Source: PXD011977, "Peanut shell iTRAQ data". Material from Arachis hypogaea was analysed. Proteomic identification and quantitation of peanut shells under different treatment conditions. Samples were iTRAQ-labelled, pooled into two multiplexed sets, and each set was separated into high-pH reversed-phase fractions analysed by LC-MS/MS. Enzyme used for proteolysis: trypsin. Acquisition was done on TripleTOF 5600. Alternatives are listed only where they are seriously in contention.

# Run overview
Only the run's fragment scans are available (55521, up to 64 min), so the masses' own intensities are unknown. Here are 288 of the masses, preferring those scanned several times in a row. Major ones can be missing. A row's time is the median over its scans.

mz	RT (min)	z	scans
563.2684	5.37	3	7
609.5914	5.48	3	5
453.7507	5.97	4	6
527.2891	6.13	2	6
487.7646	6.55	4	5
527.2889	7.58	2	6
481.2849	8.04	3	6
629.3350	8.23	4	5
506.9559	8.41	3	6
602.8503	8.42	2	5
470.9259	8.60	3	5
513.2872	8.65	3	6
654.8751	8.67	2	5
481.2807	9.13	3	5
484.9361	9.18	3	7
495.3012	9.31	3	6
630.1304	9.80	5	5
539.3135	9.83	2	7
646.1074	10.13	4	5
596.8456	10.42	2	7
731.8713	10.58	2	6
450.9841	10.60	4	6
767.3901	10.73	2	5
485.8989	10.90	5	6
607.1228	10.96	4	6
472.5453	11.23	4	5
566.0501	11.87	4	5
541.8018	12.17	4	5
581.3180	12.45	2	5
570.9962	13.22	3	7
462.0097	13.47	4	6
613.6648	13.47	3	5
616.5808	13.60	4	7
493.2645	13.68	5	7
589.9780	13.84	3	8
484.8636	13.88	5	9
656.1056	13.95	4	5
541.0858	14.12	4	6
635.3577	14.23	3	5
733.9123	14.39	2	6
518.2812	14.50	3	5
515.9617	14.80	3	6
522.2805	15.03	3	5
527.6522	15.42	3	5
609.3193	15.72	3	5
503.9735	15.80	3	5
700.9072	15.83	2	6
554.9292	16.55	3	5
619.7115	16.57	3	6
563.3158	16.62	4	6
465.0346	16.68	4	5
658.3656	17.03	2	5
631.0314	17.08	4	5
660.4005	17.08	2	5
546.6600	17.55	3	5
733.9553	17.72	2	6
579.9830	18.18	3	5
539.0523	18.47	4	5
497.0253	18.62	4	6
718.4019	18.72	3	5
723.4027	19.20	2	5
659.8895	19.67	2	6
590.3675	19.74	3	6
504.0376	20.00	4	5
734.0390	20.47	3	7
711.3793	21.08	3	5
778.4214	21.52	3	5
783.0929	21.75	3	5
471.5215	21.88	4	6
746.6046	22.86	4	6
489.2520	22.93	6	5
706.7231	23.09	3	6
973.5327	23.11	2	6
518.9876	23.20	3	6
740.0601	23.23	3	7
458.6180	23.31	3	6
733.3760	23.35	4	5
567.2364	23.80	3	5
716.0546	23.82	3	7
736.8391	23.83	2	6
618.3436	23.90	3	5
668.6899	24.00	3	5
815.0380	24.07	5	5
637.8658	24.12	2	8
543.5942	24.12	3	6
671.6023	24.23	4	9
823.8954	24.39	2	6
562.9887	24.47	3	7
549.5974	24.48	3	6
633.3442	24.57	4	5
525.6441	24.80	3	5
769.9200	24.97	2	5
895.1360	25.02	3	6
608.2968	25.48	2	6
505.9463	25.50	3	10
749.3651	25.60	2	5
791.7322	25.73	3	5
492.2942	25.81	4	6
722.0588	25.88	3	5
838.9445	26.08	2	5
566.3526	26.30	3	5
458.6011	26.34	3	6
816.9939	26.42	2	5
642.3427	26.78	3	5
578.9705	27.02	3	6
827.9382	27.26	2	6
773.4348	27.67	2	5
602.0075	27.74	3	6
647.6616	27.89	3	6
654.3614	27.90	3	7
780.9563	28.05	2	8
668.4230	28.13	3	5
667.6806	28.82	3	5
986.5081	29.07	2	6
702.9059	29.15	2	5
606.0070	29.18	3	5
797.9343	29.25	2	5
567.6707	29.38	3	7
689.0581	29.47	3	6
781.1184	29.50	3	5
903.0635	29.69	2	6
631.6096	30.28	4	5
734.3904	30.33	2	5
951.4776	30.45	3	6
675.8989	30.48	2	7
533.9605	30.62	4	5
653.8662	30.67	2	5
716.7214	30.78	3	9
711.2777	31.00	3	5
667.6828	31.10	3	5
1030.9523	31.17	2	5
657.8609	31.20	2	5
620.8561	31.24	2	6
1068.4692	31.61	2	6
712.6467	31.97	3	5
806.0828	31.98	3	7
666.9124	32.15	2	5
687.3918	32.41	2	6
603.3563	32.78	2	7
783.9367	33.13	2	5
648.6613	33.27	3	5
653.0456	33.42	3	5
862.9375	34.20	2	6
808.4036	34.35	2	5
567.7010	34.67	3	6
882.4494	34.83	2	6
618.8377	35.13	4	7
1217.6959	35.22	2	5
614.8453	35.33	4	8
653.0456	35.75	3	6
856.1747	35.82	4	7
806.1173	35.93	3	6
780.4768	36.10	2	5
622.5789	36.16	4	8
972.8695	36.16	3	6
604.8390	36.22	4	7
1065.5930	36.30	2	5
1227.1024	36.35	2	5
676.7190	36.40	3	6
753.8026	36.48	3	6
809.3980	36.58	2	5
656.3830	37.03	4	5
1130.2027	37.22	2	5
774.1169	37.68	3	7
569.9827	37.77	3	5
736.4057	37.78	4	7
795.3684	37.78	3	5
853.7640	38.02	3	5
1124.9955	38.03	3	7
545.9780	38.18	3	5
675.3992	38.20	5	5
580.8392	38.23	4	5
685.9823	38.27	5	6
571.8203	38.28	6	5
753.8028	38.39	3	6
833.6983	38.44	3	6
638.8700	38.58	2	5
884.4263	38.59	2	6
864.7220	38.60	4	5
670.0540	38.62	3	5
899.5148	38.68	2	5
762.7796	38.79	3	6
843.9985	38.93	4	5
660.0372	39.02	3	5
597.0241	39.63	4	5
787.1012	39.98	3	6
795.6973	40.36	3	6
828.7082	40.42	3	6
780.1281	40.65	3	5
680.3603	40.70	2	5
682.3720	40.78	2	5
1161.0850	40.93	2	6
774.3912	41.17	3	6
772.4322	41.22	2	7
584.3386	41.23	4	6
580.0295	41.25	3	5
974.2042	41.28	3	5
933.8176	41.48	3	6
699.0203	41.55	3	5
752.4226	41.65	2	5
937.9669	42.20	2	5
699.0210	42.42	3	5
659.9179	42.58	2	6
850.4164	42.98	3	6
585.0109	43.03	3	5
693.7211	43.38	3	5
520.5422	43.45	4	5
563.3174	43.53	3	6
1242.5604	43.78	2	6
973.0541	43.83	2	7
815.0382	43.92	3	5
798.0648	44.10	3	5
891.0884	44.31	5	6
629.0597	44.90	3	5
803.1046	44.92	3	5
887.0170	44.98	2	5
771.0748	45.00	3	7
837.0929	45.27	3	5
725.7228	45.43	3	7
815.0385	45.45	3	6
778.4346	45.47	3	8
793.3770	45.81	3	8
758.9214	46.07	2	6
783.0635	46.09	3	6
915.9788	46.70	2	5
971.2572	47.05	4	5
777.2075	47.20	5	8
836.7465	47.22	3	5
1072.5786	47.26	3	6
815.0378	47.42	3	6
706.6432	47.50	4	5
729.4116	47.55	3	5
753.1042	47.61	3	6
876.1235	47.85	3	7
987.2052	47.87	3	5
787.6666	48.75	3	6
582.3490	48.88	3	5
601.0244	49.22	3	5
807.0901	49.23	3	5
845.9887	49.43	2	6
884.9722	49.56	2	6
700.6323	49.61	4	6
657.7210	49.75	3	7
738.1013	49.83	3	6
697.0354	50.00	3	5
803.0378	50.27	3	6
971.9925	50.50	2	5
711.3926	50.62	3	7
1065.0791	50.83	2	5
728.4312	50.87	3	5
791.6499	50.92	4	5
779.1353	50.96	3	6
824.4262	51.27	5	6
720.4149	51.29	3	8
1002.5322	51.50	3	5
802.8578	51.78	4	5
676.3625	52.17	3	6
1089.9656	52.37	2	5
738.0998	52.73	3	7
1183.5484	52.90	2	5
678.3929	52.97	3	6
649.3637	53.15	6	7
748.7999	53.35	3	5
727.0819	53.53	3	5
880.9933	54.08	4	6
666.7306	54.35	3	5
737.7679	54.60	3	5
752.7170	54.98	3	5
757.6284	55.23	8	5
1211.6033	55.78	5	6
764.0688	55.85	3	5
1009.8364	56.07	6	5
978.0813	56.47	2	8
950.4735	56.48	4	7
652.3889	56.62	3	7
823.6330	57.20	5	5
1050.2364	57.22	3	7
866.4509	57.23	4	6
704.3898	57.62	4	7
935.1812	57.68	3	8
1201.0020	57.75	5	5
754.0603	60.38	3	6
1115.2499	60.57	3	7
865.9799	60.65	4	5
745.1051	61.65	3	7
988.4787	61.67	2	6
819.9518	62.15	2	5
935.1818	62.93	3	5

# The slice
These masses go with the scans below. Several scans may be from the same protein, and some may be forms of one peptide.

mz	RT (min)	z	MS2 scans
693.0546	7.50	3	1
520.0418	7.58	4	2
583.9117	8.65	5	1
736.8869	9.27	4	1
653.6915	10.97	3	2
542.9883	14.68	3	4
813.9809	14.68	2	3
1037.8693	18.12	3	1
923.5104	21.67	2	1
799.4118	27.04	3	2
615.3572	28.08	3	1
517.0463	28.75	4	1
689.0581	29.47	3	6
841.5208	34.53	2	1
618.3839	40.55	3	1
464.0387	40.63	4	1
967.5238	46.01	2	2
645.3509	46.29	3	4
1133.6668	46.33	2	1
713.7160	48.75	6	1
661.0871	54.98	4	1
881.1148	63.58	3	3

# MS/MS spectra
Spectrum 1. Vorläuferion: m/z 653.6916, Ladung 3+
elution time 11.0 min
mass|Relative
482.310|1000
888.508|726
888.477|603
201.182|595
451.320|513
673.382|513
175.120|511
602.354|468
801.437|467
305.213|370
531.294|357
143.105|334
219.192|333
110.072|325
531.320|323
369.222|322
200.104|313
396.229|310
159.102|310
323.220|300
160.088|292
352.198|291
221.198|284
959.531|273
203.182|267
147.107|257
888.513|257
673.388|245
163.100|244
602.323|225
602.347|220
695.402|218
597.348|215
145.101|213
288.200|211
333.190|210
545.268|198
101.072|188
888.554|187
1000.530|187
Leading candidate: (itraq8)-PEAAQAQAPPPDLPPR - very high
From: NADH dehydrogenase [ubiquinone] iron-sulfur protein 1, mitochondrial (Ahy_A03g011295, A0A445DQB8)
Assignments: 175.120 = y1, 369.222 = y3, 482.310 = y4, 396.229 = y7++, 888.508 = y8, 959.531 = y9, 602.347 = b3, 673.382 = b4, 801.437 = b5, 1000.530 = b7, 352.198 = y3-NH3, 101.072 = Q immonium, 305.213 = cleaved tag

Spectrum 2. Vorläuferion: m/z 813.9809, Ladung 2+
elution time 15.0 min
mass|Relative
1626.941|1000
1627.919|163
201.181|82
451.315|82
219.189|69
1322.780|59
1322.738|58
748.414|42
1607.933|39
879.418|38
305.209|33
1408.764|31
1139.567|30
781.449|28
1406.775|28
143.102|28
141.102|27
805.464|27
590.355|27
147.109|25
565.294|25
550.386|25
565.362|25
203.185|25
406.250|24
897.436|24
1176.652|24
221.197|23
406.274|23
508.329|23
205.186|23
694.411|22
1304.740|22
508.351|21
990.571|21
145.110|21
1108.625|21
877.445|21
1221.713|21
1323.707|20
Leading candidate: (itraq8)-TLNDELSVK(itraq8) - high
From: tRNA-binding domain-containing protein (Ahy_A10g048788, A0A445B5W2)
Assignments: 451.315 = y1, 550.386 = y2, 1108.625 = y7, 1221.713 = y8, 748.414 = b4, 877.445 = b5, 1176.652 = b8, 805.464 = parent-NH3++

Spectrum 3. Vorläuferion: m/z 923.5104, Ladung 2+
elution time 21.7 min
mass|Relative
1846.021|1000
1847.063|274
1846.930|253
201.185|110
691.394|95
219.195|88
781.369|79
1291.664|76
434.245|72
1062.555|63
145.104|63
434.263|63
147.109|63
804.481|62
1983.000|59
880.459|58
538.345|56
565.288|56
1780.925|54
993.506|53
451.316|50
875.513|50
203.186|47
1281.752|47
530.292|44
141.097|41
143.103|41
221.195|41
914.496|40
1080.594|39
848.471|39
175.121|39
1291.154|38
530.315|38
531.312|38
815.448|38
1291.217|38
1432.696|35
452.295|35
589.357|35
Leading candidate: (itraq8)-EMTDVLSVESK(itraq8) - high
From: Transcription elongation factor SPT5 (Ahy_A07g033903, A0A445CAI9)
Assignments: 451.316 = y1, 538.345 = y2, 434.263 = b1, 565.288 = b2, 781.369 = b4, 993.506 = b6, 1062.555 = b7-H2O, 914.496 = parent-H2O++

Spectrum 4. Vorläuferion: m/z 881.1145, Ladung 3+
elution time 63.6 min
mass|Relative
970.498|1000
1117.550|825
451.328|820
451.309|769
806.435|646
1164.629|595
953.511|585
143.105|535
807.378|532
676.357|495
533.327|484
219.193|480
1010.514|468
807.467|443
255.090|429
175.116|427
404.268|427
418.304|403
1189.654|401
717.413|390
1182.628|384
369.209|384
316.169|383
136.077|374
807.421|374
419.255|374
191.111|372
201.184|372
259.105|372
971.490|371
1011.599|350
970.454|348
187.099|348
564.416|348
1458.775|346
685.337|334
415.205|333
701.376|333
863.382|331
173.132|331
Leading candidate: (itraq8)-IDTTAFGTAVENFYMTDAITR - high
From: NADH dehydrogenase [ubiquinone] iron-sulfur protein 1, mitochondrial (Ahy_A03g011295, A0A445DQB8)
Assignments: 175.116 = y1, 676.357 = y6, 970.454 = y8, 1117.550 = y9, 418.304 = b1, 533.327 = b2, 953.511 = b6, 1182.628 = b9, 807.378 = y14-H2O++, 717.413 = b4-H2O, 1164.629 = b9-H2O, 136.077 = Y immonium

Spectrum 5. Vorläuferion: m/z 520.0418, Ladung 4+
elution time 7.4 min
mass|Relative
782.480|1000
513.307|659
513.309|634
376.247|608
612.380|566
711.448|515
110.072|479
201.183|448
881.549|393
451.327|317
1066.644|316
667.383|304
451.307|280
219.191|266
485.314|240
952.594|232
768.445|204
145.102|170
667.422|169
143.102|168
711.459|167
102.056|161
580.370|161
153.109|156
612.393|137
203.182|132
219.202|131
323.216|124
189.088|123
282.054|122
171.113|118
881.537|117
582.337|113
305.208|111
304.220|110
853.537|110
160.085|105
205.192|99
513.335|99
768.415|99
Leading candidate: (itraq8)-AHVVAVANNETSEK(itraq8) - very high
From: Glutamate decarboxylase (Ahy_B05g075661, A0A444Z1P6)
Assignments: 580.370 = y2, 667.383 = y3, 768.445 = y4, 376.247 = b1, 513.309 = b2, 612.380 = b3, 711.448 = b4, 782.480 = b5, 881.549 = b6, 952.594 = b7, 1066.644 = b8, 582.337 = b9-NH3++, 485.314 = a2, 171.113 = VA internal, 189.088 = TS internal, 102.056 = E immonium, 110.072 = H immonium

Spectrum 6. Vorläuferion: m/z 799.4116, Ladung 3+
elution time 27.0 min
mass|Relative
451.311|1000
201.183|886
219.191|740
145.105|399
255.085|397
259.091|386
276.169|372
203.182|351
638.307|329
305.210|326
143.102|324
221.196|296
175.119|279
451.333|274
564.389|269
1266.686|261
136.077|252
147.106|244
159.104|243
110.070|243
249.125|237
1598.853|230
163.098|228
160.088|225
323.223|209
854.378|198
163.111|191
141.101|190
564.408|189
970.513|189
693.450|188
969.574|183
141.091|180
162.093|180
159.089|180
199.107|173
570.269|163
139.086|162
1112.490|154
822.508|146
Leading candidate: (itraq8)-SMDTDNSGTITFEELK(itraq8) - high
From: non-specific serine/threonine protein kinase (Ahy_B05g078896, A0A444Z8E0)
Assignments: 451.311 = y1, 564.408 = y2, 693.450 = y3, 822.508 = y4, 969.574 = y5, 638.307 = b3, 854.378 = b5, 1112.490 = b8

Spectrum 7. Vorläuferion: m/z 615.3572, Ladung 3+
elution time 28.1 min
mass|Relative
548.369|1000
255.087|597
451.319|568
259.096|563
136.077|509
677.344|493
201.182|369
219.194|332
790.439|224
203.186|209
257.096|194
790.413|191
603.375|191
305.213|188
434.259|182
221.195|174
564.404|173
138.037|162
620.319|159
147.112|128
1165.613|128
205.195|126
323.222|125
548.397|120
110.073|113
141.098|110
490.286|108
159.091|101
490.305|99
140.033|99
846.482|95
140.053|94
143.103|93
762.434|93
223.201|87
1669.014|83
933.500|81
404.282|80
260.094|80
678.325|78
Leading candidate: (itraq8)-QGLWGSYSIPK(itraq8) - very high
From: Glucose/Sorbosone dehydrogenase domain-containing protein (Ahy_B01g057060, A0A445B069)
Assignments: 451.319 = y1, 548.369 = y2, 490.286 = b2, 603.375 = b3, 846.482 = b5, 933.500 = b6, 1165.613 = b8-H2O, 136.077 = Y immonium, 159.091 = W immonium, 305.213 = cleaved tag

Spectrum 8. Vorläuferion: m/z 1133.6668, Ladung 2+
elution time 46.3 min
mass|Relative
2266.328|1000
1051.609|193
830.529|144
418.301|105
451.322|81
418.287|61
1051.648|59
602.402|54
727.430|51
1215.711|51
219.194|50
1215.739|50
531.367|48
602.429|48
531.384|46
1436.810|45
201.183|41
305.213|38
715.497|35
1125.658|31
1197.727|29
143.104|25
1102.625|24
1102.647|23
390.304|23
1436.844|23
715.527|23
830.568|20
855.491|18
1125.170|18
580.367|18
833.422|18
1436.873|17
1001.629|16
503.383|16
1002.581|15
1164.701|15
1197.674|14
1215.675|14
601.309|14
Leading candidate: (itraq8)-LLALDGNTLPVQFEK(itraq8) - very high
From: Uncharacterized protein (Ahy_A01g004182, A0A445EVJ7)
Assignments: 451.322 = y1, 580.367 = y2, 727.430 = y3, 855.491 = y4, 1051.609 = y6, 1164.701 = y7, 1436.810 = y10, 418.301 = b1, 531.384 = b2, 602.429 = b3, 715.497 = b4, 830.529 = b5, 1102.647 = b8, 1215.739 = b9, 1197.727 = b9-H2O, 390.304 = a1, 503.383 = a2, 1125.170 = parent-NH3++, 2266.328 = parent, 305.213 = cleaved tag

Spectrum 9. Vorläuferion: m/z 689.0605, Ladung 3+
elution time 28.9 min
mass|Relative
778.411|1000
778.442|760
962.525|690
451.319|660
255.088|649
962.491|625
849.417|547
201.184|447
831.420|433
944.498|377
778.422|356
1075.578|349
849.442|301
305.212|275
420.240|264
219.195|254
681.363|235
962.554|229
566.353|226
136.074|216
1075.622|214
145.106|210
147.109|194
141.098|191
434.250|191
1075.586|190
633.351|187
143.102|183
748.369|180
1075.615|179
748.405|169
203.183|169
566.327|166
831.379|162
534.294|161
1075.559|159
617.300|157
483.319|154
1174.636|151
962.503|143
Leading candidate: (itraq8)-DNVDTLIVIPN(deam)DK(itraq8) - very high
From: Uncharacterized protein (Ahy_A02g005616, A0A445E7R6)
Assignments: 451.319 = y1, 566.353 = y2, 681.363 = y3, 778.422 = y4, 420.240 = b1, 633.351 = b3, 748.369 = b4, 849.417 = b5, 962.503 = b6, 1075.586 = b7, 1174.636 = b8, 831.420 = b5-H2O, 944.498 = b6-H2O, 305.212 = cleaved tag

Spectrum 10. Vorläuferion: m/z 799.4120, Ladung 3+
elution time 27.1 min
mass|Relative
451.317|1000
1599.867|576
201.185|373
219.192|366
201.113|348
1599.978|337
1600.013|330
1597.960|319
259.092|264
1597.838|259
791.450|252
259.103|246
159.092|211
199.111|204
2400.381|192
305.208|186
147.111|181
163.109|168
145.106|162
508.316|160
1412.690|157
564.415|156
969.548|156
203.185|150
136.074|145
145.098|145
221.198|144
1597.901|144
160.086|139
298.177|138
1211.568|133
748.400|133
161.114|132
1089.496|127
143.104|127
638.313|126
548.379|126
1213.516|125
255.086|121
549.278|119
Leading candidate: (itraq8)-SMDTDNSGTITFEELK(itraq8) - high
From: non-specific serine/threonine protein kinase (Ahy_B05g078896, A0A444Z8E0)
Assignments: 451.317 = y1, 969.548 = y5, 638.313 = b3, 1213.516 = b9

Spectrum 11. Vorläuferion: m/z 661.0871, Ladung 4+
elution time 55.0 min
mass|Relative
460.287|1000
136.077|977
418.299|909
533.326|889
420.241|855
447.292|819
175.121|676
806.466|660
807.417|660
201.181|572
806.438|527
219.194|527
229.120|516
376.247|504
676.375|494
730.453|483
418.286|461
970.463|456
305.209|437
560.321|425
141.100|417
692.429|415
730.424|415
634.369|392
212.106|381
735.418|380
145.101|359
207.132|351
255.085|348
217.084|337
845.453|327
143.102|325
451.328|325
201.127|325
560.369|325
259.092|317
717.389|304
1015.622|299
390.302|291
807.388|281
The same neutral mass as scan 4, at another charge, but 9 min earlier. Shared peaks include scan 4's b1, b2, y1 and y8.
Leading candidate: (itraq8)-IDTTAFGTAVENFYMTDAITR - very high
From: NADH dehydrogenase [ubiquinone] iron-sulfur protein 1, mitochondrial (Ahy_A03g011295, A0A445DQB8)
Assignments: 175.121 = y1, 460.287 = y4, 676.375 = y6, 807.417 = y7, 970.463 = y8, 418.299 = b1, 533.326 = b2, 634.369 = b3, 735.418 = b4, 806.466 = b5, 807.388 = y14-H2O++, 390.302 = a1, 217.084 = DT internal, 229.120 = VE internal, 136.077 = Y immonium

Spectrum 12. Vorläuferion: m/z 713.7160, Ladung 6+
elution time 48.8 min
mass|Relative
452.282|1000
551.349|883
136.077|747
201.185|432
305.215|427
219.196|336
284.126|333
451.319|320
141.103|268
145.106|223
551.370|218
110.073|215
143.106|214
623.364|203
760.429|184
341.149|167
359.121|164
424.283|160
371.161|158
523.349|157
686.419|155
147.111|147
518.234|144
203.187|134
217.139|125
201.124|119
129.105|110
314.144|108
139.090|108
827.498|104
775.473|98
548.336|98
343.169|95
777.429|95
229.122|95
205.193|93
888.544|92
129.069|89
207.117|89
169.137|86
Leading candidate: (itraq8)-FVYLMGADDINLDK(itraq8)IPADSFVVYQGHHGDK(itraq8) - low
From: NADH dehydrogenase [ubiquinone] iron-sulfur protein 1, mitochondrial (Ahy_A03g011295, A0A445DQB8), if the peptide is right
Assignments: 451.319 = y1, 623.364 = y3, 760.429 = y4, 452.282 = b1, 551.349 = b2, 827.498 = b4, 548.336 = y2-H2O, 424.283 = a1, 523.349 = a2, 686.419 = a3, 284.126 = PAD internal, 359.121 = GADD internal, 110.073 = H immonium, 136.077 = Y immonium, 305.215 = cleaved tag

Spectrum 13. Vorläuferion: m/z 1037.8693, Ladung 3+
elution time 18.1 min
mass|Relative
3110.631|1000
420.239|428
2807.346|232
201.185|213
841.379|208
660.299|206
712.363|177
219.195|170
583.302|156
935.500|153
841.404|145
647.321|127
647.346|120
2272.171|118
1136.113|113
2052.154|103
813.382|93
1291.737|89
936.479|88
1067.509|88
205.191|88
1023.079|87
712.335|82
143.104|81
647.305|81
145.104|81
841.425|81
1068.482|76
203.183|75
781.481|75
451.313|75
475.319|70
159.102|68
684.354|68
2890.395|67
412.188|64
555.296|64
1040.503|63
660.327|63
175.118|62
Leading candidate: (itraq8)-DYEEPEPQGEVSRPGLGWTGATK(itraq8) - high
From: Uncharacterized protein (Ahy_A06g026816, A0A445CLQ3)
Assignments: 451.313 = y1, 781.481 = y5, 1291.737 = y10, 1136.113 = y19++, 420.239 = b1, 583.302 = b2, 712.335 = b3, 841.379 = b4, 684.354 = a3

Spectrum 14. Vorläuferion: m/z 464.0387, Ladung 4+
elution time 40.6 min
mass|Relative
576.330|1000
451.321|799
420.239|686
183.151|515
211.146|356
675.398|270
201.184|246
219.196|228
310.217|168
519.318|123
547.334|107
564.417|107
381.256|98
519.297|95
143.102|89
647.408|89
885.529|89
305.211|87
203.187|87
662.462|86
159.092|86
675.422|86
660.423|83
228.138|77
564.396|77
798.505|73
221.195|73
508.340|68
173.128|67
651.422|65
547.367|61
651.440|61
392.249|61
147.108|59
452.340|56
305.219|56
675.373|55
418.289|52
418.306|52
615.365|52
Leading candidate: (itraq8)-DVGVPLVAFSLK(itraq8) - very high
From: Glutamate decarboxylase (Ahy_B05g075661, A0A444Z1P6)
Assignments: 451.321 = y1, 564.396 = y2, 651.440 = y3, 798.505 = y4, 420.239 = b1, 519.318 = b2, 576.330 = b3, 675.398 = b4, 885.529 = b6, 547.367 = y2-NH3, 392.249 = a1, 647.408 = a4, 183.151 = PL-CO internal, 211.146 = PL internal, 305.211 = cleaved tag

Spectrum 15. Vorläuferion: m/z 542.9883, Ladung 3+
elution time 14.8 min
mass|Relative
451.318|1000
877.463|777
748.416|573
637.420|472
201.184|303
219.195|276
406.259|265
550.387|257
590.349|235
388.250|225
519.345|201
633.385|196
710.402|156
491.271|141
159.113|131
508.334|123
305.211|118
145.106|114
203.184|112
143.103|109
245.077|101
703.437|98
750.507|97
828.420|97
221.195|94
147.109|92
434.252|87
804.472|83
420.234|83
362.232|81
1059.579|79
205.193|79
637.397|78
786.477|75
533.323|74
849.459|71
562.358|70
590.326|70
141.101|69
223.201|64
Same neutral mass as scan 2, at another charge and at about the same time. Recurring here: scan 2's b4, b5, y1 and y2.
Leading candidate: (itraq8)-TLNDELSVK(itraq8) - very high
From: tRNA-binding domain-containing protein (Ahy_A10g048788, A0A445B5W2)
Assignments: 451.318 = y1, 550.387 = y2, 637.420 = y3, 750.507 = y4, 406.259 = b1, 519.345 = b2, 633.385 = b3, 748.416 = b4, 877.463 = b5, 849.459 = a5, 245.077 = DE internal, 305.211 = cleaved tag

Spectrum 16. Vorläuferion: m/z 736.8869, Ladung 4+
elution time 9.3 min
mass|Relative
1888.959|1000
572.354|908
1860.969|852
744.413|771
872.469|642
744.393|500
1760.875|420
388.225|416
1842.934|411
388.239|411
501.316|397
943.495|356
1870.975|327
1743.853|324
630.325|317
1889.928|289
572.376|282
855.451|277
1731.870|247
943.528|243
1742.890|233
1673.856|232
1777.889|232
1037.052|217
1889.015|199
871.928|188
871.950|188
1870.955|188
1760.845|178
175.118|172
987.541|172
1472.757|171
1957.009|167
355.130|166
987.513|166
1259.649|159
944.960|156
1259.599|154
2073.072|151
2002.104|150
Leading candidate: (itraq8)-RQEESEGRPTQASQLAQGDAIGVGR - high
From: a variant or close relative of Uncharacterized protein (Ahy_A02g005616, A0A445E7R6)
Assignments: 175.118 = y1, 388.225 = y4, 501.316 = y5, 572.354 = y6, 744.393 = y8, 872.469 = y9, 943.495 = y10, 1673.856 = b12, 1760.875 = b13, 1888.959 = b14, 944.960 = b14++, 630.325 = b14+++, 2073.072 = b16, 1037.052 = b16++, 1259.649 = b8-NH3, 1742.890 = b13-H2O, 1743.853 = b13-NH3, 871.950 = b13-H2O++, 1870.955 = b14-H2O, 1472.757 = parent++

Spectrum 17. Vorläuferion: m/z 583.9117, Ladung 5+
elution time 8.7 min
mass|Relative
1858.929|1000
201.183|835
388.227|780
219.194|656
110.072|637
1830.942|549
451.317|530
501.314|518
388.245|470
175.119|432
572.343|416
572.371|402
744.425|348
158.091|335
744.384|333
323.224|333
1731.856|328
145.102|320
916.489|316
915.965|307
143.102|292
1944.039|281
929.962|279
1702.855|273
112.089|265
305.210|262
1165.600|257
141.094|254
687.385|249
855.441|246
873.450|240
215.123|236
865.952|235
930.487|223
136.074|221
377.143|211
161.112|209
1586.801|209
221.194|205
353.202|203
Leading candidate: (itraq8)-RQEESEGRPTQAGQLAQGDAIGVGR selected as M+1 - high
From: a variant or close relative of Uncharacterized protein (Ahy_A02g005616, A0A445E7R6)
Assignments: 175.119 = y1, 388.227 = y4, 501.314 = y5, 572.343 = y6, 687.385 = y7, 865.952 = b13++, 1858.929 = b14, 929.962 = b14++, 158.091 = y1-NH3, 855.441 = y9-NH3, 916.489 = b5-H2O, 1830.942 = a14, 305.210 = cleaved tag

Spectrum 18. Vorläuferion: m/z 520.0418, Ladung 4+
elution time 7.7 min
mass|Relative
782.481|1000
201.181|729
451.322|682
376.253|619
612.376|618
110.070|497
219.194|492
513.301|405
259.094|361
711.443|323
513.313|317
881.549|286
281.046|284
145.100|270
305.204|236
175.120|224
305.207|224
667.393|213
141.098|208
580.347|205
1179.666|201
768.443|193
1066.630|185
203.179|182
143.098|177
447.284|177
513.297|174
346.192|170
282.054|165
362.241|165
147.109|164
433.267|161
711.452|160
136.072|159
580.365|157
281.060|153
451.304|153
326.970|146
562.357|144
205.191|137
The same precursor as scan 5 and at about the same time. Shared peaks include scan 5's b3, b4, b5, b6, b8, y2, y3 and y4.
Leading candidate: (itraq8)-AHVVAVANNETSEK(itraq8) - very high
From: Glutamate decarboxylase (Ahy_B05g075661, A0A444Z1P6)
Assignments: 451.322 = y1, 580.365 = y2, 667.393 = y3, 768.443 = y4, 376.253 = b1, 513.313 = b2, 612.376 = b3, 711.443 = b4, 782.481 = b5, 881.549 = b6, 1066.630 = b8, 562.357 = y2-H2O, 110.070 = H immonium

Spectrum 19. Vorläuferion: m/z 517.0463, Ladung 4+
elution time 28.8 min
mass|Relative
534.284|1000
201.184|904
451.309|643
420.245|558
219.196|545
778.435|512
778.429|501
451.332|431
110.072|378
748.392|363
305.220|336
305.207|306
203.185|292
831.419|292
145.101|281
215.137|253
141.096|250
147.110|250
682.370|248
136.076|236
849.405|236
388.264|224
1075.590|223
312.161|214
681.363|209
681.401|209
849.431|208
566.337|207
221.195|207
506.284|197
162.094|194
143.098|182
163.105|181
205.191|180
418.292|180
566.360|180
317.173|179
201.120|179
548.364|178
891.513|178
Same neutral mass as scan 9, at another charge and at about the same time. Shared peaks include that scan's b1, b5, b7, y1, y3 and y4.
Leading candidate: (itraq8)-DNVDTLIVIPN(deam)DK(itraq8) - very high
From: Uncharacterized protein (Ahy_A02g005616, A0A445E7R6)
Assignments: 451.309 = y1, 566.337 = y2, 681.363 = y3, 778.429 = y4, 891.513 = y5, 420.245 = b1, 534.284 = b2, 748.392 = b4, 849.431 = b5, 1075.590 = b7, 831.419 = b5-H2O, 506.284 = a2

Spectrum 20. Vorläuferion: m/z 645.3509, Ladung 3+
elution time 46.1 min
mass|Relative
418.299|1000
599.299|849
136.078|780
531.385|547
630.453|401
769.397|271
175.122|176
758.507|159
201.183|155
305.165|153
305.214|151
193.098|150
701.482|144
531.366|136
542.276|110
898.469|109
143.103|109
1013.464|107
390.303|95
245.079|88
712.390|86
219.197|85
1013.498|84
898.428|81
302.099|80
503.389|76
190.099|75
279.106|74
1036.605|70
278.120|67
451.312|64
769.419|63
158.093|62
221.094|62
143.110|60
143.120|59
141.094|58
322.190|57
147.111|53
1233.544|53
Leading candidate: (itraq8)-LIVAGYDEGIGGYFR - very high
From: Uncharacterized protein (Ahy_A01g004182, A0A445EVJ7)
Assignments: 175.122 = y1, 322.190 = y2, 542.276 = y4, 599.299 = y5, 712.390 = y6, 769.397 = y7, 898.428 = y8, 1013.464 = y9, 1233.544 = y11, 418.299 = b1, 531.385 = b2, 630.453 = b3, 701.482 = b4, 758.507 = b5, 1036.605 = b7, 158.093 = y1-NH3, 305.165 = y2-NH3, 390.303 = a1, 503.389 = a2, 193.098 = GY-CO internal, 221.094 = GY internal, 245.079 = DE internal, 302.099 = DEG internal, 136.078 = Y immonium, 305.214 = cleaved tag

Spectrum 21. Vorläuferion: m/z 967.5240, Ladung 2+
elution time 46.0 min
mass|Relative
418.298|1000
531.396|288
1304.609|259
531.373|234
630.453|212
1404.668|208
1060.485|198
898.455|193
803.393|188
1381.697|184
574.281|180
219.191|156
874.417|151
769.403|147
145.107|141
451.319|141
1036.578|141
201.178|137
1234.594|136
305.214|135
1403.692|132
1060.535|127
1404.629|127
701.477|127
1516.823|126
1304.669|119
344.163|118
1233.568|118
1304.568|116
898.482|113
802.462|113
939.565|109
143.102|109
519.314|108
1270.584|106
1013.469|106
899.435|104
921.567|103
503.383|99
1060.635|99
The same neutral mass as scan 20, at another charge and at about the same time. Recurring here: scan 20's b1, b2, b3, b4, y7, y9 and y11.
Leading candidate: (itraq8)-LIVAGYDEGIGGYFR - very high
From: Uncharacterized protein (Ahy_A01g004182, A0A445EVJ7)
Assignments: 769.403 = y7, 898.455 = y8, 1013.469 = y9, 1233.568 = y11, 1304.609 = y12, 418.298 = b1, 531.373 = b2, 630.453 = b3, 701.477 = b4, 921.567 = b6, 1036.578 = b7, 503.383 = a2, 305.214 = cleaved tag

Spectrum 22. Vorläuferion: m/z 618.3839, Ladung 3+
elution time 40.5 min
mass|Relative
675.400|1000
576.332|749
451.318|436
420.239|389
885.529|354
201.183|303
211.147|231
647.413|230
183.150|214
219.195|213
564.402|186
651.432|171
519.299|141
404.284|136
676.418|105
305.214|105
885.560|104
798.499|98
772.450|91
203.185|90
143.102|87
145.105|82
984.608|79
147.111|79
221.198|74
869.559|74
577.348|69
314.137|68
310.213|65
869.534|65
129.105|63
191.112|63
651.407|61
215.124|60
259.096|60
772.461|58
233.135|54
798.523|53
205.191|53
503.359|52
Same neutral mass as scan 14, at another charge and at about the same time. The peaks in common include that scan's b1, b3, b4, b6, y1, y2, y3 and y4.
Leading candidate: (itraq8)-DVGVPLVAFSLK(itraq8) - very high
From: Glutamate decarboxylase (Ahy_B05g075661, A0A444Z1P6)
Assignments: 451.318 = y1, 564.402 = y2, 651.432 = y3, 798.499 = y4, 869.534 = y5, 420.239 = b1, 519.299 = b2, 576.332 = b3, 675.400 = b4, 772.450 = b5, 885.529 = b6, 984.608 = b7, 310.213 = VPL internal, 305.214 = cleaved tag

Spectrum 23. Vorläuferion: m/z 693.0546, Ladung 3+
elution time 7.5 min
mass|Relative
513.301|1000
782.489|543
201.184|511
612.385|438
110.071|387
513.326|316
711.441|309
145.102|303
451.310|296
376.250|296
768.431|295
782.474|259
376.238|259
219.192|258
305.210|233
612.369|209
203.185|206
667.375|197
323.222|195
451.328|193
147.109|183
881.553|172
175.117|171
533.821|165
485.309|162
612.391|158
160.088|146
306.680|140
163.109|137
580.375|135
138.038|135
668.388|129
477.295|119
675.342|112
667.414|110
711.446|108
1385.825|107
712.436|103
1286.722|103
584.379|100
The same neutral mass as scan 5, at another charge and at about the same time. The peaks in common include that scan's b1, b2, b3, b4, b5, b6 and y4.
Leading candidate: (itraq8)-AHVVAVANNETSEK(itraq8) - very high
From: Glutamate decarboxylase (Ahy_B05g075661, A0A444Z1P6)
Assignments: 451.310 = y1, 768.431 = y4, 376.250 = b1, 513.301 = b2, 612.369 = b3, 711.446 = b4, 782.489 = b5, 881.553 = b6, 533.821 = b8++, 675.342 = y10-NH3++, 485.309 = a2, 584.379 = a3, 110.071 = H immonium

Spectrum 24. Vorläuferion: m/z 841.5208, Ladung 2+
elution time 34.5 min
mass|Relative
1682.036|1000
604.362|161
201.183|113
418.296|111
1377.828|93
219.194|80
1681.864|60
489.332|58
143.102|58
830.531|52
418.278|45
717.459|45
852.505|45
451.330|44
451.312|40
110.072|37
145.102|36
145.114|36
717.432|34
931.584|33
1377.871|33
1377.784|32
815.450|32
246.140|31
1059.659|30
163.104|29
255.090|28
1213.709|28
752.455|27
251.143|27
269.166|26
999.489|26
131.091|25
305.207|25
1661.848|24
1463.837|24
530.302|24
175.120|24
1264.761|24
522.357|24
Leading candidate: (itraq8)-LADILTGATAK(itraq8) - very high
From: Late embryogenesis abundant protein (Ahy_B09g100138, N1NKG9)
Assignments: 451.312 = y1, 522.357 = y2, 852.505 = y6, 1264.761 = y10, 418.296 = b1, 489.332 = b2, 604.362 = b3, 717.432 = b4, 830.531 = b5, 931.584 = b6, 1213.709 = b10-H2O, 1682.036 = parent

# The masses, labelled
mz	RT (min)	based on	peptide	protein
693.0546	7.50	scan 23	(itraq8)-AHVVAVANNETSEK(itraq8)	Glutamate decarboxylase (A0A444Z1P6)
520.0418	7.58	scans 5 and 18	(itraq8)-AHVVAVANNETSEK(itraq8)	Glutamate decarboxylase (A0A444Z1P6)
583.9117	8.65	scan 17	(itraq8)-RQEESEGRPTQAGQLAQGDAIGVGR selected as M+1	a variant or close relative of Uncharacterized protein (A0A445E7R6)
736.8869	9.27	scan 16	(itraq8)-RQEESEGRPTQASQLAQGDAIGVGR	a variant or close relative of Uncharacterized protein (A0A445E7R6)
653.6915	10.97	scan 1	(itraq8)-PEAAQAQAPPPDLPPR	NADH dehydrogenase [ubiquinone] iron-sulfur protein 1, mitochondrial (A0A445DQB8)
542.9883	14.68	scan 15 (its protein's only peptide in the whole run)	(itraq8)-TLNDELSVK(itraq8)	tRNA-binding domain-containing protein (A0A445B5W2) (rests on one peptide)
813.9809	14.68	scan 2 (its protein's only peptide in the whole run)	(itraq8)-TLNDELSVK(itraq8)	tRNA-binding domain-containing protein (A0A445B5W2) (rests on one peptide)
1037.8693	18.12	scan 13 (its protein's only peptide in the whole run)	(itraq8)-DYEEPEPQGEVSRPGLGWTGATK(itraq8)	Uncharacterized protein (A0A445CLQ3) (rests on one peptide)
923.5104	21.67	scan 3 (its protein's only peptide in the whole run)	(itraq8)-EMTDVLSVESK(itraq8)	Transcription elongation factor SPT5 (A0A445CAI9) (rests on one peptide)
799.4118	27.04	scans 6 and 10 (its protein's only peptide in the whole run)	(itraq8)-SMDTDNSGTITFEELK(itraq8)	non-specific serine/threonine protein kinase (A0A444Z8E0) (rests on one peptide)
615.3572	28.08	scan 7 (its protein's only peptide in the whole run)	(itraq8)-QGLWGSYSIPK(itraq8)	Glucose/Sorbosone dehydrogenase domain-containing protein (A0A445B069) (rests on one peptide)
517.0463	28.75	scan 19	(itraq8)-DNVDTLIVIPN(deam)DK(itraq8)	Uncharacterized protein (A0A445E7R6)
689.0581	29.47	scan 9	(itraq8)-DNVDTLIVIPN(deam)DK(itraq8)	Uncharacterized protein (A0A445E7R6)
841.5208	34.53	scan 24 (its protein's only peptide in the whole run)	(itraq8)-LADILTGATAK(itraq8)	Late embryogenesis abundant protein (N1NKG9) (rests on one peptide)
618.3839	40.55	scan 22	(itraq8)-DVGVPLVAFSLK(itraq8)	Glutamate decarboxylase (A0A444Z1P6)
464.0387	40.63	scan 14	(itraq8)-DVGVPLVAFSLK(itraq8)	Glutamate decarboxylase (A0A444Z1P6)
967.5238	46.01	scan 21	(itraq8)-LIVAGYDEGIGGYFR	Uncharacterized protein (A0A445EVJ7)
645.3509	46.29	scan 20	(itraq8)-LIVAGYDEGIGGYFR	Uncharacterized protein (A0A445EVJ7)
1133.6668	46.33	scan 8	(itraq8)-LLALDGNTLPVQFEK(itraq8)	Uncharacterized protein (A0A445EVJ7)
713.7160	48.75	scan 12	(itraq8)-FVYLMGADDINLDK(itraq8)IPADSFVVYQGHHGDK(itraq8) (uncertain)	NADH dehydrogenase [ubiquinone] iron-sulfur protein 1, mitochondrial (A0A445DQB8), if the peptide is right
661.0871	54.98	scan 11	(itraq8)-IDTTAFGTAVENFYMTDAITR	NADH dehydrogenase [ubiquinone] iron-sulfur protein 1, mitochondrial (A0A445DQB8)
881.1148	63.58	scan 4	(itraq8)-IDTTAFGTAVENFYMTDAITR	NADH dehydrogenase [ubiquinone] iron-sulfur protein 1, mitochondrial (A0A445DQB8)

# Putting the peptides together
- Scans 1, 4 and 11: 2 peptides of NADH dehydrogenase [ubiquinone] iron-sulfur protein 1, mitochondrial (Ahy_A03g011295, A0A445DQB8). These scans cover residues 40-55 and 708-728 of its 742 residues. Scan 12 may belong here too.
- Scans 5, 14, 18, 22 and 23: 2 peptides of Glutamate decarboxylase (Ahy_B05g075661, A0A444Z1P6). These scans cover residues 374-385 and 460-473 of its 501 residues.
- Scans 8, 20 and 21: 2 peptides of Uncharacterized protein (Ahy_A01g004182, A0A445EVJ7). These scans cover residues 139-153 and 194-208 of its 215 residues.
- Scans 9, 16, 17 and 19: 3 peptides of Uncharacterized protein (Ahy_A02g005616, A0A445E7R6) or of its close relatives.